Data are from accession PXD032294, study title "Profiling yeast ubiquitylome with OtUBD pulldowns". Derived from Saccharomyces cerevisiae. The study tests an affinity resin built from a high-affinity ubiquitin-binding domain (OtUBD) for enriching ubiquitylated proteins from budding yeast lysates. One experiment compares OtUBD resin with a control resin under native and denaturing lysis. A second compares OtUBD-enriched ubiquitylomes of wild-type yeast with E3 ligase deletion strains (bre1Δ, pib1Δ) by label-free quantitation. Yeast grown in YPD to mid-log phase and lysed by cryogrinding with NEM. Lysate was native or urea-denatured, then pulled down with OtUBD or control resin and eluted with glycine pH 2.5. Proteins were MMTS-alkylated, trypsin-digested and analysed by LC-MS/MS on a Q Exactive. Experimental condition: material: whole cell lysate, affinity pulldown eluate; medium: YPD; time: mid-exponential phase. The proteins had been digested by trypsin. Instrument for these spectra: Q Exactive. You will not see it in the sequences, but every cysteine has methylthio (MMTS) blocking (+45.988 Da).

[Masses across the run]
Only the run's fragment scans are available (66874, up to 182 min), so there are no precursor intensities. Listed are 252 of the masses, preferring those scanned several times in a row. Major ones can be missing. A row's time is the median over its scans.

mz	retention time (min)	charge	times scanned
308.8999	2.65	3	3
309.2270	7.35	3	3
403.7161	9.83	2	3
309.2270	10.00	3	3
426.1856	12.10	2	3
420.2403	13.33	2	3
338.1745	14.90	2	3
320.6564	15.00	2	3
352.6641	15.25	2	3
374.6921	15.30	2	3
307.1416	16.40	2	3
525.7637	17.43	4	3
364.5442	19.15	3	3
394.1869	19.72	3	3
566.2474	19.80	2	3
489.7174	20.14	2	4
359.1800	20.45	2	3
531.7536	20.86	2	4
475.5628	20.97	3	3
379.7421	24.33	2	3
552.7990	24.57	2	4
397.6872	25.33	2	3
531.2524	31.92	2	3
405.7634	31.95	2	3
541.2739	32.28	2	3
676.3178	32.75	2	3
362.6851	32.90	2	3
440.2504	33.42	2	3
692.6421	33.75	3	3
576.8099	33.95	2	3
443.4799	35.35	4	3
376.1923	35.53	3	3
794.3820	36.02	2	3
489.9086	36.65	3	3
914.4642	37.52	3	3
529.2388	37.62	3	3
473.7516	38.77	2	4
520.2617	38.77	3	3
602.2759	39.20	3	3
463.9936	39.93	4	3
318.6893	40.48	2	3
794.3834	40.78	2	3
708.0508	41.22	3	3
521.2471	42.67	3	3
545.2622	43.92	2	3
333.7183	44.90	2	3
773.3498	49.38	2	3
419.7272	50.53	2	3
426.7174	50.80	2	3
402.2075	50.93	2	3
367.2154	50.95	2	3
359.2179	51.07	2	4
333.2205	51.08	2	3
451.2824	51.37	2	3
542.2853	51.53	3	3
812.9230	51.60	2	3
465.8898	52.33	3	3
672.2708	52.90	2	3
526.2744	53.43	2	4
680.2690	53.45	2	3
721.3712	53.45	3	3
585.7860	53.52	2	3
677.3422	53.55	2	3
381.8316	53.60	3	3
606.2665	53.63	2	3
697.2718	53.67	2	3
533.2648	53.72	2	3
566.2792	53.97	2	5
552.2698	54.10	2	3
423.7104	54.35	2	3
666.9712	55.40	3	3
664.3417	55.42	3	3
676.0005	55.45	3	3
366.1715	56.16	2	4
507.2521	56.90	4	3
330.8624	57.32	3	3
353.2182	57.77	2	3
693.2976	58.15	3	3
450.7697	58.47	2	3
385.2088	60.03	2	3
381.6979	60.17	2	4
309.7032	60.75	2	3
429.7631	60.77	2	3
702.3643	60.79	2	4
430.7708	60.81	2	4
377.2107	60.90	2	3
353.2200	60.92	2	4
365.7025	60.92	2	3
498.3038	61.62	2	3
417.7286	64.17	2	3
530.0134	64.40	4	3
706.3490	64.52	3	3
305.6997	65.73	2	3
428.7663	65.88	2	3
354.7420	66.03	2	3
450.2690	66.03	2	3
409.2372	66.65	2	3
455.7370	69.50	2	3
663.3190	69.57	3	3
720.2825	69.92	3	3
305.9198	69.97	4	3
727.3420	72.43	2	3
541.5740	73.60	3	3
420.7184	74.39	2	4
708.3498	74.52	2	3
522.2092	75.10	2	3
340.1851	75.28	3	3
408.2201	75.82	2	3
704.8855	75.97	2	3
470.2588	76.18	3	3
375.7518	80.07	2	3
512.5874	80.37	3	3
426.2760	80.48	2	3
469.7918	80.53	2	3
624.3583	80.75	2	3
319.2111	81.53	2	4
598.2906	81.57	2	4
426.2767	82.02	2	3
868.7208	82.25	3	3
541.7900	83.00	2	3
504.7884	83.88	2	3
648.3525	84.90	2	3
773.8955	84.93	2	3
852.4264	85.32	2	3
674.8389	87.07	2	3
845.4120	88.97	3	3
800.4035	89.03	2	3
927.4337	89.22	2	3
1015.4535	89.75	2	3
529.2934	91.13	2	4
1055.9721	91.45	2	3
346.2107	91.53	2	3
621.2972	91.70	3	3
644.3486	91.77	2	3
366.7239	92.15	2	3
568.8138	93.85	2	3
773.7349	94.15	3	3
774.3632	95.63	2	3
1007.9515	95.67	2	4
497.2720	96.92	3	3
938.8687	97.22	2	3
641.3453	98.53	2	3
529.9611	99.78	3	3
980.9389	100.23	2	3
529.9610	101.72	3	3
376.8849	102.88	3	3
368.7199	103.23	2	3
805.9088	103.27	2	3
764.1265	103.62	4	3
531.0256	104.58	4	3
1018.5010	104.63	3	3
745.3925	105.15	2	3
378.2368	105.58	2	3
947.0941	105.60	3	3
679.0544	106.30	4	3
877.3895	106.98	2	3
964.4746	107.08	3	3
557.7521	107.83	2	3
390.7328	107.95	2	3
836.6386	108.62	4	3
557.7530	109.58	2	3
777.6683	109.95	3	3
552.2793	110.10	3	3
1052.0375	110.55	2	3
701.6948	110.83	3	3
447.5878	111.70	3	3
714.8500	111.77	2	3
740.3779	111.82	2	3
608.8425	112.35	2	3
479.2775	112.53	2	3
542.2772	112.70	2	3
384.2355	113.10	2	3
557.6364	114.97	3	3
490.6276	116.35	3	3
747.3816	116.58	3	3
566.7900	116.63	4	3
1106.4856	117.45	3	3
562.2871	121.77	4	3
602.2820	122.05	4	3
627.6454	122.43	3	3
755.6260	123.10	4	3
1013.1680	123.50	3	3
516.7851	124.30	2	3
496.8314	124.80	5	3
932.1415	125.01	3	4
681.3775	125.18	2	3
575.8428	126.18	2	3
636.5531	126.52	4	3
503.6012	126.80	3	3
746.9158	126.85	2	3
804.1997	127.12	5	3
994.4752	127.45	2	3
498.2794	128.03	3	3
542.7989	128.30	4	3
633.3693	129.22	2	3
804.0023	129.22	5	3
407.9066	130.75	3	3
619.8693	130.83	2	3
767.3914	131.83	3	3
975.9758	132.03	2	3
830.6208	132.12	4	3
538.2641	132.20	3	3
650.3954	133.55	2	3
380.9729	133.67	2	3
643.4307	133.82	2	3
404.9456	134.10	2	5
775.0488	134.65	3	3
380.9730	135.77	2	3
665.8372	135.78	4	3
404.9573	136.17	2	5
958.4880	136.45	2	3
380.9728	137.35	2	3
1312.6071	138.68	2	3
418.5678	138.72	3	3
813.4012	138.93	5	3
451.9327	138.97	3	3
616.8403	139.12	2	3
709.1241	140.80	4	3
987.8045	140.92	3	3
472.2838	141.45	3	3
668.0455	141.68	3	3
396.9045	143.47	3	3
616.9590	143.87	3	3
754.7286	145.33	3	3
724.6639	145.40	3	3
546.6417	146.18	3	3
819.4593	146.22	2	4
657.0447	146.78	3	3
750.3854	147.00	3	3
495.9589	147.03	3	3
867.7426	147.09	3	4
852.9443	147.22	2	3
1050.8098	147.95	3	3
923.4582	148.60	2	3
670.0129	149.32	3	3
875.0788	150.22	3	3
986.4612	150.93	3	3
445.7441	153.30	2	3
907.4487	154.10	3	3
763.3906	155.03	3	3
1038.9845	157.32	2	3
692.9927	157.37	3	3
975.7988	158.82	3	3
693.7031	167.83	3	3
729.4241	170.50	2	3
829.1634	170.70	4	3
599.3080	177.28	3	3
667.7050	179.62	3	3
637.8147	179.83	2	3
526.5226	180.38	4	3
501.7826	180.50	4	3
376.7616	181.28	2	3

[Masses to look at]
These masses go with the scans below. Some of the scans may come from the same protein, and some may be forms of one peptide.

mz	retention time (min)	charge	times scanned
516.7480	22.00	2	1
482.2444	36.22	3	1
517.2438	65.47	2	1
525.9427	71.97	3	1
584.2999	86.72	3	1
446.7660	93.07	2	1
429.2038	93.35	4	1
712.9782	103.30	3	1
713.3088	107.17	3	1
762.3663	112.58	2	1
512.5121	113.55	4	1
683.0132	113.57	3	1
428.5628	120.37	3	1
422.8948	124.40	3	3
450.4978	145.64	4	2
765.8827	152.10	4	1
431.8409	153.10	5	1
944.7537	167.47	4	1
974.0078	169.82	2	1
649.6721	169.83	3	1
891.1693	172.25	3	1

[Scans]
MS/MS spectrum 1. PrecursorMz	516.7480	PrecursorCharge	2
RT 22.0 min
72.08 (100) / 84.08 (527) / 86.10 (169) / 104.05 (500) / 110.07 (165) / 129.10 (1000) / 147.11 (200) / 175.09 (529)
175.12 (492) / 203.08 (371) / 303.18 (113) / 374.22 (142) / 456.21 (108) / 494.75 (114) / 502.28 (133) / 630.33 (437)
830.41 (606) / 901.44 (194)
Explained peaks:
y7	830.41
a2	175.09
imm. M	104.05
y1	175.12
y5	630.33
b2	203.08
y8	901.44
y3	374.22
y4	502.28
y2	303.18
Best match: MAAEQQAQR (0.99)
From: Probable lipase MIL1 (MIL1, P43564)

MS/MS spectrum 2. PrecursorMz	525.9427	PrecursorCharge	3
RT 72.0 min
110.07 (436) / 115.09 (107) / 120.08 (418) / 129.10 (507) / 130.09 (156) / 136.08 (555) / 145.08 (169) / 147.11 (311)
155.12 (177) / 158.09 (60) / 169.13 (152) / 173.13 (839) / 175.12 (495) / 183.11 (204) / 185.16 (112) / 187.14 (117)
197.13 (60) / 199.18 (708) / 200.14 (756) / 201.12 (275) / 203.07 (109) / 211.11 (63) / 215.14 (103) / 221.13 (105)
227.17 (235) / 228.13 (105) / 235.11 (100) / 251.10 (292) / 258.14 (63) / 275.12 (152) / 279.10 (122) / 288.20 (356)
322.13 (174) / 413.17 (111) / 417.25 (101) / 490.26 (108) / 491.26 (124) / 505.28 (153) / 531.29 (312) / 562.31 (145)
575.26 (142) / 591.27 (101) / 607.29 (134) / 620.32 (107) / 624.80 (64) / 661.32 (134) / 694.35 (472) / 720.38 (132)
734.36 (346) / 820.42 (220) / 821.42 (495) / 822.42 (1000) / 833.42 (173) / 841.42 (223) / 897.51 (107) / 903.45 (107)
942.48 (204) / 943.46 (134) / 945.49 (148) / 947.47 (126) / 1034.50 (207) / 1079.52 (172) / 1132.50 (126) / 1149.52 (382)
Explained peaks:
a2	199.18
y1	175.12
y9	1149.52
y5	734.36
b2	227.17
y8	1034.50
y6	833.42
y3	505.28
y9 2+	575.26
y7	947.47
y9-NH3	1132.50
y4	620.32
y10 2+	624.80
y1-NH3	158.09
Best match: ILTVDSNVNDW(+15.99)KR (0.75)
From: [NU+] prion formation protein 1 (NEW1, Q08972), if the peptide is right

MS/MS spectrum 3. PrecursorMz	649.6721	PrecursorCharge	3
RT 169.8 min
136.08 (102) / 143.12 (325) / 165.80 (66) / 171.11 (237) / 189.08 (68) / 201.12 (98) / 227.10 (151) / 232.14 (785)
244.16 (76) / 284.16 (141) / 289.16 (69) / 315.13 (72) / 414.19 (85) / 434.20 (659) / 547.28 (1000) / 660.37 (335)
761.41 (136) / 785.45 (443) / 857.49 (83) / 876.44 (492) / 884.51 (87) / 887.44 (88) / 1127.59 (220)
Explained peaks:
y5	547.28
y2	232.14
y4	434.20
y8	876.44
y6	660.37
int IG-CO	143.12
int IG	171.11
b3-H2O	284.16
y7	761.41
int SL	201.12
b9	887.44
b2	189.08
Best match: STIGNSLVDALDTLISDGR (0.90)
From: Transcription initiation factor IIA subunit 2 (TOA2, P32774)

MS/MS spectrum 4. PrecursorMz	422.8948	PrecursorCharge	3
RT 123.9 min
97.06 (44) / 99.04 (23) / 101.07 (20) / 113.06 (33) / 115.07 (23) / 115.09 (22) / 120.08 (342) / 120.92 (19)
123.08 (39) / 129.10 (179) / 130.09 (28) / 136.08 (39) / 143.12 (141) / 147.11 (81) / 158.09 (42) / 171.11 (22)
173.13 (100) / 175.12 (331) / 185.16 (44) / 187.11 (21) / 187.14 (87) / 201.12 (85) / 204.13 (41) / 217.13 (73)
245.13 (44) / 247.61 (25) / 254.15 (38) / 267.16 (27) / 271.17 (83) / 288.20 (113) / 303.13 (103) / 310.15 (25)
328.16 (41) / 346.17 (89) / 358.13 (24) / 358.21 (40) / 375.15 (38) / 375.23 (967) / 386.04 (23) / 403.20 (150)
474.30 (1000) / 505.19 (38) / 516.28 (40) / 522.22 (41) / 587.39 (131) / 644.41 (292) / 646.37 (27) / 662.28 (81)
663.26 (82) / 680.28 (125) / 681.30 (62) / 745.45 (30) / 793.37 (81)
Explained peaks:
y4	474.30
y3	375.23
imm. F	120.08
y1	175.12
y6	644.41
int PFTG	403.20
int GL-CO	143.12
y5	587.39
b6	680.28
y2	288.20
b5-H2O 2+	303.13
int SI-CO	173.13
int PFT	346.17
int SI	201.12
y2-NH3	271.17
b6-NH3	663.26
b7	793.37
b6-H2O	662.28
int PF-CO	217.13
int PF	245.13
y1-NH3	158.09
int PFT-H2O	328.16
b4	522.22
y3-NH3	358.21
int PFTGL	516.28
b4-NH3	505.19
b3	375.15
y7	745.45
b3-NH3	358.13
int GL	171.11
int VS	187.11
Best match: KCPFTGLVSIR (0.99)
From: Small ribosomal subunit protein uS17A (RPS11A, P0CX47)

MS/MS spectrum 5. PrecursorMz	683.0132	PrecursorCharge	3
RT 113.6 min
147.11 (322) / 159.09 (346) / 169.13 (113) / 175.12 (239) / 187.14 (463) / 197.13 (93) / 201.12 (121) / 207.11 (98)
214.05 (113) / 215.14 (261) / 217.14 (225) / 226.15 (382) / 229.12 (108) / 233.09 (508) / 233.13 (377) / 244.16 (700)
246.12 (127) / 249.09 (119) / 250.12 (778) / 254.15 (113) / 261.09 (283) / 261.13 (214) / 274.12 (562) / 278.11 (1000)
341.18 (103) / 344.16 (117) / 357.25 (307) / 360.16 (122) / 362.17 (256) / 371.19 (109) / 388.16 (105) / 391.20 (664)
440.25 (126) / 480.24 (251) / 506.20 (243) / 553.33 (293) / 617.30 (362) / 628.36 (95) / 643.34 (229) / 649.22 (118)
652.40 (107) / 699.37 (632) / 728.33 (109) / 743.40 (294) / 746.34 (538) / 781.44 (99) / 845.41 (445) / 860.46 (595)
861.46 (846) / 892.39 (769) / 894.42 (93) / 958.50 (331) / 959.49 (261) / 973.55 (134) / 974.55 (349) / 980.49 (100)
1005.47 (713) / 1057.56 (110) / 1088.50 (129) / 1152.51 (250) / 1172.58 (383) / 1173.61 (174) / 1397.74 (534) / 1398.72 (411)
Explained peaks:
b2	278.11
a2	250.12
y12 2+	699.37
y6	746.34
y12	1397.74
y7	845.41
y10	1172.58
y5	617.30
imm. W	159.09
y8	958.50
y1	147.11
int PKDVL	553.33
b2-NH3	261.09
y4	480.24
int VPKD	440.25
y9	1057.56
y6-H2O	728.33
int PKDVLV	652.40
int NSW	388.16
int PKD	341.18
Best match: YNSWVPKDVLVEHGFEK (0.99)
From: [NU+] prion formation protein 1 (NEW1, Q08972)

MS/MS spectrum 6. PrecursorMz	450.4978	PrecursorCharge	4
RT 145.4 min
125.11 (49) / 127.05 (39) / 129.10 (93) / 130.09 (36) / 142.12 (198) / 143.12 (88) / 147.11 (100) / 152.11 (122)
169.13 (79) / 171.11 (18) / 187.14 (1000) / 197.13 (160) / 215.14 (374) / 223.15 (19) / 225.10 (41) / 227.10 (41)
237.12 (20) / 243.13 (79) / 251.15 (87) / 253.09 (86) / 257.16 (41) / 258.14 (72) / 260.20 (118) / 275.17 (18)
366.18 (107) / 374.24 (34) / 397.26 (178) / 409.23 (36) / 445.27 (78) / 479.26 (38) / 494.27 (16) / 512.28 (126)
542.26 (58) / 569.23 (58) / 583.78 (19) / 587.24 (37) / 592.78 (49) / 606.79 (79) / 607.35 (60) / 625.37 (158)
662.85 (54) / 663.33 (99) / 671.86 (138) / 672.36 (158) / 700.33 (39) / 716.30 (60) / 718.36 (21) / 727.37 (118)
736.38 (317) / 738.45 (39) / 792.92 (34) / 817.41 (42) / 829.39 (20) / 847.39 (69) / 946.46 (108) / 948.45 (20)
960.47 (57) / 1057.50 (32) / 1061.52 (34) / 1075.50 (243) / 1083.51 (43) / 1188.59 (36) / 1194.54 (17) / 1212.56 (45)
Explained peaks:
a2	187.14
b2	215.14
y12 2+	736.38
y3	397.26
b2-H2O	197.13
y11 2+ M+1	672.36
y5	625.37
y11 2+	671.86
y4	512.28
y2	260.20
y12-H2O 2+	727.37
int LDH	366.18
y1	147.11
y1-H2O	129.10
int HL	251.15
int DH	253.09
int LE	243.13
y11-H2O 2+	662.85
int DH-CO	225.10
y6	738.45
int LLDH	479.26
y1-NH3	130.09
b9	1061.52
y13 2+	792.92
int HL-CO	223.15
y4-H2O	494.27
Best match: LTLEEGRDFLLDHLK (0.99)
From: [NU+] prion formation protein 1 (NEW1, Q08972)

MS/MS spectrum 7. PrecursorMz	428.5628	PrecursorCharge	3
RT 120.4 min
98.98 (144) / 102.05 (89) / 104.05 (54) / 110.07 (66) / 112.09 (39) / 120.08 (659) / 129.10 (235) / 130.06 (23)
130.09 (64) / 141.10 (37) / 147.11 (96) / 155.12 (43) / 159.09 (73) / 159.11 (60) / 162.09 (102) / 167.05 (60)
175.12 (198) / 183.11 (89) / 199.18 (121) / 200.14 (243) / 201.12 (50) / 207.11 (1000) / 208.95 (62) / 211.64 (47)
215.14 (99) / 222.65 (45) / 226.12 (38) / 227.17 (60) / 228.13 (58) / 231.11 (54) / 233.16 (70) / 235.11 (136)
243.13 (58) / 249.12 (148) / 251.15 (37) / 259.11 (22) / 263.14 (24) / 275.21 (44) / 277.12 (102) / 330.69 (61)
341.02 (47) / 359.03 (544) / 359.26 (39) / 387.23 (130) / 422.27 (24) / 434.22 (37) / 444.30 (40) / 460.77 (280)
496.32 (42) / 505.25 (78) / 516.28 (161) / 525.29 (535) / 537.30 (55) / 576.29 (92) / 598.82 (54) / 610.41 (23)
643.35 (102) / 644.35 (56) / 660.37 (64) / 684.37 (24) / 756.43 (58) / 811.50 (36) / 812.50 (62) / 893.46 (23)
Explained peaks:
a2	207.11
imm. F	120.08
y8 2+	525.29
y7 2+	460.77
y1	175.12
y8-H2O 2+	516.28
int FE-CO	249.12
b2	235.11
y6 2+	387.23
int FE	277.12
y5-NH3	643.35
int EL-CO	215.14
int LS-H2O	183.11
imm. E	102.05
y5	660.37
y5 2+	330.69
int EL	243.13
y6-NH3	756.43
y9 2+	598.82
int LS	201.12
y3 2+	222.65
y3	444.30
imm. R-NH3	112.09
int FE-H2O	259.11
Best match: SFEFLSELRR (0.99)
From: Vacuolar cation-transporting ATPase YPK9 (YPK9, Q12697)

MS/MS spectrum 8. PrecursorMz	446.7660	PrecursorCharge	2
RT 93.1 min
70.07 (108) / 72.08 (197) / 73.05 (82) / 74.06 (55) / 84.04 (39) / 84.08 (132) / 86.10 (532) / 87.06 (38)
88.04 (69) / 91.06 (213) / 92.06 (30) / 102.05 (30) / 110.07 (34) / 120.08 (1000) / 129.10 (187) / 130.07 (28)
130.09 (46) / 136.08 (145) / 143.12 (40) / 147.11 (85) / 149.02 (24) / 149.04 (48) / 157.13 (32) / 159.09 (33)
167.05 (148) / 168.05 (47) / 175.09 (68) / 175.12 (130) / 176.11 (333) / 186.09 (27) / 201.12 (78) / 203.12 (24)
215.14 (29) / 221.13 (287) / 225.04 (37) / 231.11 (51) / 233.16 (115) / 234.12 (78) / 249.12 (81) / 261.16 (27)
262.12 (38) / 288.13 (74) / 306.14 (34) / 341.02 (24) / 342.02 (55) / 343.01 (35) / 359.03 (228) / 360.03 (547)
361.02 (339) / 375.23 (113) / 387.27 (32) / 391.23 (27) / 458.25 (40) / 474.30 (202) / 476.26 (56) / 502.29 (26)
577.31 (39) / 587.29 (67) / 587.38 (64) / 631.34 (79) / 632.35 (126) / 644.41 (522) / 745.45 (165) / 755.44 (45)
Against scan 4, this peptide measures about 374.15 Da lighter. Recurring here: scan 4's y1, y3, y4, y5, y6 and y7. Moved by the same mass: scan 4's b6 to 306.14 (b3 here).
Explained peaks:
imm. F	120.08
imm. L/I	86.10
y6	644.41
a2	221.13
y4	474.30
imm. V	72.08
y7	745.45
y1	175.12
y3	375.23
b2	249.12
int SI	201.12
b3-H2O	288.13
y5	587.38
imm. T	74.06
b2-H2O	231.11
b3	306.14
Best match: FTGLVSIR (0.99)
From: Small ribosomal subunit protein uS17A (RPS11A, P0CX47)

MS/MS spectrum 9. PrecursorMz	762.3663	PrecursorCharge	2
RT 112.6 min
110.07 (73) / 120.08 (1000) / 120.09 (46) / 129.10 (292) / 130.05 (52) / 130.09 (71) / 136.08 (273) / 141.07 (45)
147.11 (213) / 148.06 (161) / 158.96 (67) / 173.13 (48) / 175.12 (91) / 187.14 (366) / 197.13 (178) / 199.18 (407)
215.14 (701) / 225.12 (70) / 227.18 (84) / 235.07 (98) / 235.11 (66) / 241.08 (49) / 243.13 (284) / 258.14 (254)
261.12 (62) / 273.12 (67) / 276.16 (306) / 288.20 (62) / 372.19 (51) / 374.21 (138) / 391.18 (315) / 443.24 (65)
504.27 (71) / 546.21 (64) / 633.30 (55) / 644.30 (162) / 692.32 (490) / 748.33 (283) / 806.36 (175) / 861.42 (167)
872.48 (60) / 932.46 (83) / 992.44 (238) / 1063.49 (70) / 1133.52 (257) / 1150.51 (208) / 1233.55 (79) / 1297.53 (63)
Explained peaks:
imm. F	120.08
y6	692.32
a2	199.18
y1-H2O	129.10
y8	992.44
y1	147.11
y10	1150.51
y7	806.36
b3	374.21
b2	227.18
y11-CH4SO	1233.55
y1-NH3	130.09
y9	1063.49
b4-H2O	443.24
int PADFD	546.21
y11	1297.53
Best match: IIM(+15.99)SAWNPADFDK (0.99)
From: Thymidylate synthase (CDC21, P06785)

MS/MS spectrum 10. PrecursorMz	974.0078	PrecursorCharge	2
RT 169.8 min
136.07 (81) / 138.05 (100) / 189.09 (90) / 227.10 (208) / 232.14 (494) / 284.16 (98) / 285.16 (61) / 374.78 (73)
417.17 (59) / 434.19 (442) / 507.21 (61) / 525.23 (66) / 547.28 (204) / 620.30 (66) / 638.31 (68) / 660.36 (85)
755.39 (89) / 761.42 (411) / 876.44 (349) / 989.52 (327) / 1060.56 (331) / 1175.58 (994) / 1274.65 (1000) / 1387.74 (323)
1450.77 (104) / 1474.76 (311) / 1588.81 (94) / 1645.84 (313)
Same neutral mass as scan 3, at another charge and at about the same time. Recurring here: that scan's b2, y2, y4, y5, y6, y7 and y8.
Explained peaks:
y12	1274.65
y11	1175.58
y2	232.14
y4	434.19
y7	761.42
y8	876.44
y10	1060.56
y9	989.52
y13	1387.74
y16	1645.84
y14	1474.76
y5	547.28
b3-H2O	284.16
y15	1588.81
b2	189.09
b8-NH3	755.39
y6	660.36
int IGN	285.16
y4-NH3	417.17
Best match: STIGNSLVDALDTLISDGR (0.99)
From: Transcription initiation factor IIA subunit 2 (TOA2, P32774)

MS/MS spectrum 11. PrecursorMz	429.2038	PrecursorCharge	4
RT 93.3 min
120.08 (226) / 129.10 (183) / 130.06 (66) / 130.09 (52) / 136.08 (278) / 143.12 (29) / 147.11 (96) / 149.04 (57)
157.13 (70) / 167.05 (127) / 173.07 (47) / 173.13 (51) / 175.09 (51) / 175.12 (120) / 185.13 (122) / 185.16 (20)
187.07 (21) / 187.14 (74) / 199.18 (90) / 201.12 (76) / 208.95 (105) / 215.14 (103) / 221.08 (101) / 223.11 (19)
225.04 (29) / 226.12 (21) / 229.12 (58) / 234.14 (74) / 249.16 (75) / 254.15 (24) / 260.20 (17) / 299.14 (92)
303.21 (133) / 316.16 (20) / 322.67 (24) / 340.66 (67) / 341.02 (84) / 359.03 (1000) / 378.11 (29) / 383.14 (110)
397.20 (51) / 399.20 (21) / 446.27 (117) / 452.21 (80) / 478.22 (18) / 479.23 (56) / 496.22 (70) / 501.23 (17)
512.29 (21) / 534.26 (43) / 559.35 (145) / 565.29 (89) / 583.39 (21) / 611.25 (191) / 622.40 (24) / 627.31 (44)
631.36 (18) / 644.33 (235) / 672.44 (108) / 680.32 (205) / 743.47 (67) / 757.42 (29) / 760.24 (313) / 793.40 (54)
Explained peaks:
imm. Y	136.08
y5	680.32
y2	303.21
y1	175.12
y4	565.29
y3	452.21
y5 2+	340.66
y6	793.40
y6 2+	397.20
y8-NH3 2+	534.26
b2-NH3	226.12
b4	501.23
Best match: NKEEEQYLDLCKR (0.99)
From: Thymidylate synthase (CDC21, P06785)

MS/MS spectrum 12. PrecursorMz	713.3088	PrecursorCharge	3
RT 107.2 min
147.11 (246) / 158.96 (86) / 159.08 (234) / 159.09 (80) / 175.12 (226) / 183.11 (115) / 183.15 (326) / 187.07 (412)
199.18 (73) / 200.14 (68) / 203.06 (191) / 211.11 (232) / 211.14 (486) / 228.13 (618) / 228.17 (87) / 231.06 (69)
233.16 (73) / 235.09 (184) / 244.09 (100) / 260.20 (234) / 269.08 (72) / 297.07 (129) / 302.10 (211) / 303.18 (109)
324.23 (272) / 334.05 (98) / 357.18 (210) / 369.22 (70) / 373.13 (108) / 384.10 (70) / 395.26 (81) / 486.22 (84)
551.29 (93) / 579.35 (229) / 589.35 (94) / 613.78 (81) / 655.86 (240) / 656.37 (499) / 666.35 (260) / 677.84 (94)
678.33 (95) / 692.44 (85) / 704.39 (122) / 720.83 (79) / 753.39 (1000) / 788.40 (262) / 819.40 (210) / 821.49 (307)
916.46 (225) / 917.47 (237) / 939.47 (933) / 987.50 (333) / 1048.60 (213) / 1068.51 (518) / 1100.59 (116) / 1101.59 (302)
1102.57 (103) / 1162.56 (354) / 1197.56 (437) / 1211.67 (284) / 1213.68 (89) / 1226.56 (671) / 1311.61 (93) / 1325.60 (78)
Explained peaks:
y10	1226.56
b2	187.07
y10-CH4SO	1162.56
y1	147.11
a2	159.08
y2	260.20
b3	302.10
y7	819.40
y6	704.39
y11 2+	677.84
y5	589.35
y10 2+	613.78
Best match: ADDSCFVKPYM(+15.99)N(+0.98)DETVIK (0.98)
From: [NU+] prion formation protein 1 (NEW1, Q08972)

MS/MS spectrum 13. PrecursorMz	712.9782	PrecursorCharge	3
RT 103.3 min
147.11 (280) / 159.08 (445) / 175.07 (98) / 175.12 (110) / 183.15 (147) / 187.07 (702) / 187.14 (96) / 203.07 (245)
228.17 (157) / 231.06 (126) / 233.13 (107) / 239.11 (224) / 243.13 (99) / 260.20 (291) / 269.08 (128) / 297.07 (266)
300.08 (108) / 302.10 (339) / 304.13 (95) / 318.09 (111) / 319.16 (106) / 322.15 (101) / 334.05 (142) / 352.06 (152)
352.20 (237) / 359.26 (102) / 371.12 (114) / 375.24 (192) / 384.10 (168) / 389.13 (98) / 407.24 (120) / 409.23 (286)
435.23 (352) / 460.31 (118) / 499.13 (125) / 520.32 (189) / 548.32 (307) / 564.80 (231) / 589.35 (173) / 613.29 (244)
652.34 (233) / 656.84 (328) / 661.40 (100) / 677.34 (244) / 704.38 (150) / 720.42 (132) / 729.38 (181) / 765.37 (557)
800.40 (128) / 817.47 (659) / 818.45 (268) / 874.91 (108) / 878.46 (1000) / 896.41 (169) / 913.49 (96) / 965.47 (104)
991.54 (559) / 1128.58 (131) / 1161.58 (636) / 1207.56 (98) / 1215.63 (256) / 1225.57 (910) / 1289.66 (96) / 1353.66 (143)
Relative to scan 12, this peptide measures about 0.99 Da lighter. The peaks in common include scan 12's b2, b3, y1, y2, y5 and y6. Moved by the same mass, divided by the ion's charge: scan 12's y10 to 1225.57, y10 2+ to 613.29, y11 2+ to 677.34.
Explained peaks:
y10	1225.57
b2	187.07
y10-CH4SO	1161.58
a2	159.08
b3	302.10
y2	260.20
y1	147.11
y10 2+	613.29
y11 2+	677.34
int FVK	375.24
y5	589.35
int SCF	384.10
int DSC	352.06
y6	704.38
y11	1353.66
int DSC-H2O	334.05
y13 2+	800.40
int DSCF	499.13
y4	460.31
b4-H2O	371.12
int DDS	318.09
y14 2+	874.91
int DDS-H2O	300.08
y8	965.47
y3	359.26
b4	389.13
y10-H2O	1207.56
y11-CH4SO	1289.66
Best match: ADDSCFVKPYM(+15.99)NDETVIK (0.99)
From: [NU+] prion formation protein 1 (NEW1, Q08972)

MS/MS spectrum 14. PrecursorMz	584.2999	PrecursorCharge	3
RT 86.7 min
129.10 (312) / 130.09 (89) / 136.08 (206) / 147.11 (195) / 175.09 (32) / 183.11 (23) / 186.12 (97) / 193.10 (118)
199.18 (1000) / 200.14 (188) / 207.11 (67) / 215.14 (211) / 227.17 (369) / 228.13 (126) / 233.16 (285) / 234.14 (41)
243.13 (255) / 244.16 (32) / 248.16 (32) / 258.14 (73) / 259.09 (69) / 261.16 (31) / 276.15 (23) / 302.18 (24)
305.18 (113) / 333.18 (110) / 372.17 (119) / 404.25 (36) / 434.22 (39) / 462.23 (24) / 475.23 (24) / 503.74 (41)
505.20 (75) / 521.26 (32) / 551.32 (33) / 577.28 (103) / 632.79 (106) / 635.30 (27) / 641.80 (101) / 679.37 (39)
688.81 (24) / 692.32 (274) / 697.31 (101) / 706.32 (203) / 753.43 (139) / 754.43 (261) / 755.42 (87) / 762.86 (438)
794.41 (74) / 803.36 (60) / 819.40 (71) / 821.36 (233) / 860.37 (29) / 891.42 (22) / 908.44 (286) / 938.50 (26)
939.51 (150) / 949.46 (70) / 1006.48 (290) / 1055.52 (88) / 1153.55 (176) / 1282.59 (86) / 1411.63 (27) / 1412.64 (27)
Explained peaks:
a2	199.18
y14 2+	762.86
b2	227.17
y1-H2O	129.10
y10	1006.48
y7	692.32
int IE	243.13
y8	821.36
int IE-CO	215.14
y13 2+	706.32
y1	147.11
y11	1153.55
int IEE	372.17
y3	333.18
y12-H2O 2+	632.79
y11 2+	577.28
y12 2+	641.80
y13-H2O 2+	697.31
int GK	186.12
y1-NH3	130.09
y12	1282.59
y2-H2O	258.14
y15 2+	819.40
y9	949.46
int EE	259.09
y10 2+	503.74
y4	434.22
y5	521.26
y6	635.30
y13 M+1	1412.64
y13	1411.63
int EFGK	462.23
y9 2+	475.23
y2	276.15
Best match: LIIEEFGKEGNSTGEK (0.99)
From: [NU+] prion formation protein 1 (NEW1, Q08972)

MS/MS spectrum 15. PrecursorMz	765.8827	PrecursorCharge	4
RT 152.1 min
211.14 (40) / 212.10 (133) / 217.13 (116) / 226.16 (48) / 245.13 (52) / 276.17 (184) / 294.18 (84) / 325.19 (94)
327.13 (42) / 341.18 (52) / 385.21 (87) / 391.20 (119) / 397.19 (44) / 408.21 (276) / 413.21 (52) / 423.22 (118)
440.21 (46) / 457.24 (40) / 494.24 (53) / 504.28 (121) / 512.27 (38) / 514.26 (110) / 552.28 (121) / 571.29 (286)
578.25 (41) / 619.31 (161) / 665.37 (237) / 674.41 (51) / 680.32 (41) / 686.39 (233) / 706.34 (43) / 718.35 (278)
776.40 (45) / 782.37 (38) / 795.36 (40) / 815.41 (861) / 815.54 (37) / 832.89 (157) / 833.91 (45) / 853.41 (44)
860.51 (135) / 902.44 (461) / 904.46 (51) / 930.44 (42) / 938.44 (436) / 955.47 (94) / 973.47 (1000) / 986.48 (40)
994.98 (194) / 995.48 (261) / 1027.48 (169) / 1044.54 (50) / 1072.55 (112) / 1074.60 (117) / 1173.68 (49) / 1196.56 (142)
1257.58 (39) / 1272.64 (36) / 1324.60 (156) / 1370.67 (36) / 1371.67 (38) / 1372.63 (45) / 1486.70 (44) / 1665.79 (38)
Explained peaks:
y9	973.47
y7	815.41
y8	902.44
b16 2+	938.44
y5	571.29
y6	718.35
y7 2+	408.21
b17 2+ M+1	995.48
b17 2+	994.98
b2	276.17
b5	619.31
b14 2+	832.89
b11	1324.60
int PN	212.10
int PKDPN	552.28
b4	504.28
b3	391.20
int PF-CO	217.13
y10	1072.55
int PNL	325.19
y9-H2O	955.47
y2	294.18
int PKD	341.18
int PF	245.13
int PK	226.16
y3-NH3	440.21
b7	853.41
b6	706.34
int DPN	327.13
y3	457.24
b17-NH3 2+	986.48
Best match: FKDLN(+0.98)SFLDDQPKDPNLVASPFGGYFK (0.99)
From: [NU+] prion formation protein 1 (NEW1, Q08972)

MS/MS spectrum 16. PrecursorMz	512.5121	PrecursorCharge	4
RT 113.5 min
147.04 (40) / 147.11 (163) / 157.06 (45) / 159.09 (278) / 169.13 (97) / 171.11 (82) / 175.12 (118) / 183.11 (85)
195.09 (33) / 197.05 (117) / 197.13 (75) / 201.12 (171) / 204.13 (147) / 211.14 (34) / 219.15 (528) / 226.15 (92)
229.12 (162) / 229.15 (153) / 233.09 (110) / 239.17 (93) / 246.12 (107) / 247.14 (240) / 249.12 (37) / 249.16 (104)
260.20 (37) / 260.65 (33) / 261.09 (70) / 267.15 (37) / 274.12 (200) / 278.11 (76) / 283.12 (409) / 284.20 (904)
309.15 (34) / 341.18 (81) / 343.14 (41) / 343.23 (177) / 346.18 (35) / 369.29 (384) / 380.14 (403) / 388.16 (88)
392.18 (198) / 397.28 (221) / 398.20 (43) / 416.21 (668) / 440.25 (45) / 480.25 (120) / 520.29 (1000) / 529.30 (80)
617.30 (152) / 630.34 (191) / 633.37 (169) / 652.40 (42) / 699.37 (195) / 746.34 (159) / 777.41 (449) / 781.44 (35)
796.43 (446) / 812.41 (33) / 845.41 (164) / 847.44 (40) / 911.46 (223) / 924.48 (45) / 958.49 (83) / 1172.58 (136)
Same neutral mass as scan 5, in a different charge state and at about the same time. Recurring here: that scan's y1, y4, y5, y6, y7, y8, y10 and y12 2+.
Explained peaks:
imm. W	159.09
y12 2+	699.37
y7	845.41
y1	147.11
y6	746.34
y5	617.30
y10	1172.58
y4	480.25
int NSW	388.16
y8	958.49
int PKD	341.18
b2	278.11
b2-NH3	261.09
int VPKD	440.25
int PKDVLV	652.40
y5 2+	309.15
Best match: YNSWVPKDVLVEHGFEK (0.99)
From: [NU+] prion formation protein 1 (NEW1, Q08972)

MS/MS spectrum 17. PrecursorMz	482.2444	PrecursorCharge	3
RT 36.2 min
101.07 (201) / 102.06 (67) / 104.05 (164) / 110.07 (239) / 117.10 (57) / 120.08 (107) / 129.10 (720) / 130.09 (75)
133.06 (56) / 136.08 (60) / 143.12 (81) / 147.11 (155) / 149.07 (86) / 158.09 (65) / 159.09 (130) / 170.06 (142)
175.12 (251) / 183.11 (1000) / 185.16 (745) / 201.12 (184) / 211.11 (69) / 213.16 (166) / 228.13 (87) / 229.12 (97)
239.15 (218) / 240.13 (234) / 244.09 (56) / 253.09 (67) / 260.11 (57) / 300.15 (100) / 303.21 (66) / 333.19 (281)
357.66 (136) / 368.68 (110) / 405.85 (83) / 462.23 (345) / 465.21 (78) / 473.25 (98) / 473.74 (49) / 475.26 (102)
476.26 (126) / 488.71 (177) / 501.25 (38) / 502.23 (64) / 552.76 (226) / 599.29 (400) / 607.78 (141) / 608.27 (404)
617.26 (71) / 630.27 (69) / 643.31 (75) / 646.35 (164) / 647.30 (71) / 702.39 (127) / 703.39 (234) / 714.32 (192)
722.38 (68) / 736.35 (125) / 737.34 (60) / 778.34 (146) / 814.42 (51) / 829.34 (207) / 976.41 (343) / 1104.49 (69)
Explained peaks:
a2	185.16
y10-NH3 2+	608.27
y5	599.29
y4	462.23
y8	976.41
y3	333.19
y1	175.12
imm. H	110.07
y9 2+	552.76
y7	829.34
imm. Q	101.07
y6	714.32
y8 2+	488.71
b2	213.16
y10-H2O 2+	607.78
y6 2+	357.66
imm. F	120.08
y5 2+	300.15
int VQ	228.13
int DH	253.09
imm. E	102.06
y1-NH3	158.09
Best match: LVQKFDDHEASR (0.99)
From: [NU+] prion formation protein 1 (NEW1, Q08972)

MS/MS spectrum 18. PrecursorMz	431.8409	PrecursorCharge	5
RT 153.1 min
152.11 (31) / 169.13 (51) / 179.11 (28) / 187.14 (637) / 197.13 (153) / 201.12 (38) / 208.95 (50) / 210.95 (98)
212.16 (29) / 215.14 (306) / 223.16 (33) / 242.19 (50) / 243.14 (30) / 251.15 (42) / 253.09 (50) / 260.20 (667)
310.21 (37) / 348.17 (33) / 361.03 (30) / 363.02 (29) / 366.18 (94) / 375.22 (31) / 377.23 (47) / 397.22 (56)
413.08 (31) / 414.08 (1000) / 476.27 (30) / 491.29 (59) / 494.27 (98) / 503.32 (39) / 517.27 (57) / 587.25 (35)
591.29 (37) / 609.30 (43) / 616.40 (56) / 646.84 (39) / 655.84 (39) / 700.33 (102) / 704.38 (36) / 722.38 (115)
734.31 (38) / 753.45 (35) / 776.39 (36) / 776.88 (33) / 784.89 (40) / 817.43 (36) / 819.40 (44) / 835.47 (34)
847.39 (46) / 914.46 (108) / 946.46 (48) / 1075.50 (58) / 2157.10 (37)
Relative to scan 6, the neutral mass is about 356.21 Da heavier. Shared peaks include that scan's b2 and y2. Shifted by that mass: scan 6's y1 to 503.32 (y4 here), y3 to 753.45 (y6 here).
Explained peaks:
y2	260.20
a2	187.14
b2	215.14
b2-H2O	197.13
b8	914.46
int DHLK	494.27
int LDH	366.18
y8 2+	491.29
y5	616.40
int DH	253.09
y2-H2O	242.19
y6 2+	377.23
int HL	251.15
y4	503.32
b3-H2O	310.21
y6	753.45
int HL-CO	223.16
y3	375.22
int LE	243.14
y3-H2O 2+	179.11
Best match: LTLEEGRDFLLDHLKDIK (0.90)
From: [NU+] prion formation protein 1 (NEW1, Q08972)

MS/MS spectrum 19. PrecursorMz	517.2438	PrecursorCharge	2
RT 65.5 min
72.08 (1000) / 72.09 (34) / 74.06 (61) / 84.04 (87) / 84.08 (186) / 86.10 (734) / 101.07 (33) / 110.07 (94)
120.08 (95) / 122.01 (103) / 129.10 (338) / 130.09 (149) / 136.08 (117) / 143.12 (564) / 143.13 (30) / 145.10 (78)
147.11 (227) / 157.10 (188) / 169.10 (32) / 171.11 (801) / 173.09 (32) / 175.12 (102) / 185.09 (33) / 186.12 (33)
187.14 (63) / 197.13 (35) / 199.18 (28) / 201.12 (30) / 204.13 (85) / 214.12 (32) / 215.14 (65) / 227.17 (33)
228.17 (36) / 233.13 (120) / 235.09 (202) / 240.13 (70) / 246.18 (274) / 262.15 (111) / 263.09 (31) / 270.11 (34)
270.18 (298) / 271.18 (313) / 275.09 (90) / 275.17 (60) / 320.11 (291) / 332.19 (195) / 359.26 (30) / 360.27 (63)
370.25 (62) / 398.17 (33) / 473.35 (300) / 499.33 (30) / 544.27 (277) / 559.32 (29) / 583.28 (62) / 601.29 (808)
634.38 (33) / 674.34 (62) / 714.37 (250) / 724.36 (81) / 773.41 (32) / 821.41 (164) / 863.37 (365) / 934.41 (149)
Explained peaks:
imm. V	72.08
y7	601.29
b2	171.11
imm. L/I	86.10
a2	143.12
y9	863.37
y1-H2O	129.10
b3	320.11
y6	544.27
y8	714.37
y1	147.11
int CL-CO	235.09
y4	332.19
imm. K-NH3	84.08
y1-NH3	130.09
y10	934.41
y2	204.13
y3	275.17
int GPN(+0.98)	270.11
y2-H2O	186.12
int PN(+0.98)GAG	398.17
int CL	263.09
Best match: VACLGPN(+0.98)GAGK (0.98)
From: [NU+] prion formation protein 1 (NEW1, Q08972)

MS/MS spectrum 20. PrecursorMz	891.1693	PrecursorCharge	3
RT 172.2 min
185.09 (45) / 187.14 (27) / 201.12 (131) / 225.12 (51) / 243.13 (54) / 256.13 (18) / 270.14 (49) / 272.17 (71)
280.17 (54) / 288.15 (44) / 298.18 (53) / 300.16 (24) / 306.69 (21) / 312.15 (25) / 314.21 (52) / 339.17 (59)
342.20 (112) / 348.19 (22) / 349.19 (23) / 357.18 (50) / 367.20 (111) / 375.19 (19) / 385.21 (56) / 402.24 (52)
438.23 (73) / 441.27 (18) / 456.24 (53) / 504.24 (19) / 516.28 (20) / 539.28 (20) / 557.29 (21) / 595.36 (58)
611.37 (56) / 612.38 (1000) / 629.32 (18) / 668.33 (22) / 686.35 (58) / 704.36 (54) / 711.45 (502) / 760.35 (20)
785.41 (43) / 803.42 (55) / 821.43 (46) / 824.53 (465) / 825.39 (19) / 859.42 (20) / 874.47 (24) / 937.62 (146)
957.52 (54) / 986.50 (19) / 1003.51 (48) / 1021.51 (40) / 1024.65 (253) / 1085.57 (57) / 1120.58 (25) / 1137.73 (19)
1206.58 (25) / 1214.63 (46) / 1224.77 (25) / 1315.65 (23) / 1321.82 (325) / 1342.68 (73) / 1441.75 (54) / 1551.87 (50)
Explained peaks:
y5	612.38
y6	711.45
y7	824.53
y12	1321.82
y9	1024.65
y8	937.62
b2	201.12
y5-NH3	595.36
int PSLS	385.21
int PSLSLL	611.37
b8-H2O	803.42
b7-H2O	704.36
int PSL-H2O	280.17
b5-H2O	456.24
int PSL	298.18
y3	402.24
int LSL	314.21
b4-H2O	357.18
b3-H2O	270.14
b10-H2O	1003.51
b8	821.43
int PS	185.09
b3	288.15
b10	1021.51
b11	1120.58
y11	1224.77
int VAE	300.16
b9-H2O	874.47
int VTF	348.19
y5 2+	306.69
b6-H2O	557.29
b4	375.19
y10	1137.73
Best match: SLSSVTFVAEVTEPSLSLLVPILNR (0.99)
From: [NU+] prion formation protein 1 (NEW1, Q08972)

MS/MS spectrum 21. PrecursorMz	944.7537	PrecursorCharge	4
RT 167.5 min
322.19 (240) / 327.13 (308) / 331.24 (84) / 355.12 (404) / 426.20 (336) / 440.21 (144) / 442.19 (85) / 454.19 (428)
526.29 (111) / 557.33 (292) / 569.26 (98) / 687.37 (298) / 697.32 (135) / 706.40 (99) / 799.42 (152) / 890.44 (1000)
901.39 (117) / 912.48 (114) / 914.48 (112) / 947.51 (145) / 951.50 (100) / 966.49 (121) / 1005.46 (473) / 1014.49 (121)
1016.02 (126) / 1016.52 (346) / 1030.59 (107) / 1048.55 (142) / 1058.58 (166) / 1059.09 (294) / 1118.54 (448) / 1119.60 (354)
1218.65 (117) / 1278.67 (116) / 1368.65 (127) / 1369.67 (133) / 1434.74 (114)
Explained peaks:
y10	1119.60
b18 2+ M+1	1016.52
y5	557.33
y29 3+	1058.58
y8	947.51
y9	1048.55
b12	1369.67
b18 2+	1016.02
b9	1014.49
b17 2+	966.49
b8	901.39
b23 2+	1278.67
y13	1434.74
int PVLTD	526.29
b8-H2O 2+	442.19
y3	331.24
Best match: IREDSANDLLELTFKDAVPVLTDVATDFKPELAK as its M+2 isotope (0.90)
From: [NU+] prion formation protein 1 (NEW1, Q08972)

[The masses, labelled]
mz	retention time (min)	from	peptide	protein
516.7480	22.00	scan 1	MAAEQQAQR	MIL1
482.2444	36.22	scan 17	LVQKFDDHEASR	NEW1
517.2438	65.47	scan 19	VACLGPN(+0.98)GAGK	NEW1
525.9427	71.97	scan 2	ILTVDSNVNDW(+15.99)KR (uncertain)	NEW1, if the peptide is right
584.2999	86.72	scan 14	LIIEEFGKEGNSTGEK	NEW1
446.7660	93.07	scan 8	FTGLVSIR	RPS11A
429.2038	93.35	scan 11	NKEEEQYLDLCKR	CDC21
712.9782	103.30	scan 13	ADDSCFVKPYM(+15.99)NDETVIK	NEW1
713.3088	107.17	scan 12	ADDSCFVKPYM(+15.99)N(+0.98)DETVIK	NEW1
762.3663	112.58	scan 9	IIM(+15.99)SAWNPADFDK	CDC21
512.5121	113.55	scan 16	YNSWVPKDVLVEHGFEK	NEW1
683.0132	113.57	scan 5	YNSWVPKDVLVEHGFEK	NEW1
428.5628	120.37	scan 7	SFEFLSELRR	YPK9
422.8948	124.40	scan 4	KCPFTGLVSIR	RPS11A
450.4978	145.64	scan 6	LTLEEGRDFLLDHLK	NEW1
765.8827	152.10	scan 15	FKDLN(+0.98)SFLDDQPKDPNLVASPFGGYFK	NEW1
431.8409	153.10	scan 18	LTLEEGRDFLLDHLKDIK	NEW1
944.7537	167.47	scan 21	IREDSANDLLELTFKDAVPVLTDVATDFKPELAK as its M+2 isotope	NEW1
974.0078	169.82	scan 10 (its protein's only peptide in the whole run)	STIGNSLVDALDTLISDGR	TOA2 (rests on one peptide)
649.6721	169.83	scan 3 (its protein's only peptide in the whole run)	STIGNSLVDALDTLISDGR	TOA2 (rests on one peptide)
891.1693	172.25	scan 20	SLSSVTFVAEVTEPSLSLLVPILNR	NEW1

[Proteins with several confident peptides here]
- Scans 4 and 8: 2 peptides of Small ribosomal subunit protein uS17A (RPS11A, P0CX47). These scans cover residues 57-67 of its 156 residues.
- Scans 5, 6, 12, 13, 14, 15, 16, 17, 18, 19, 20 and 21: 10 peptides of [NU+] prion formation protein 1 (NEW1, Q08972). These scans cover residues 6-32, 163-178, 294-327, 368-392, 474-509, 842-852 and 970-998 of its 1196 residues. Scan 2 may belong here too.
- Scans 9 and 11: 2 peptides of Thymidylate synthase (CDC21, P06785). These scans cover residues 7-19 and 159-171 of its 304 residues.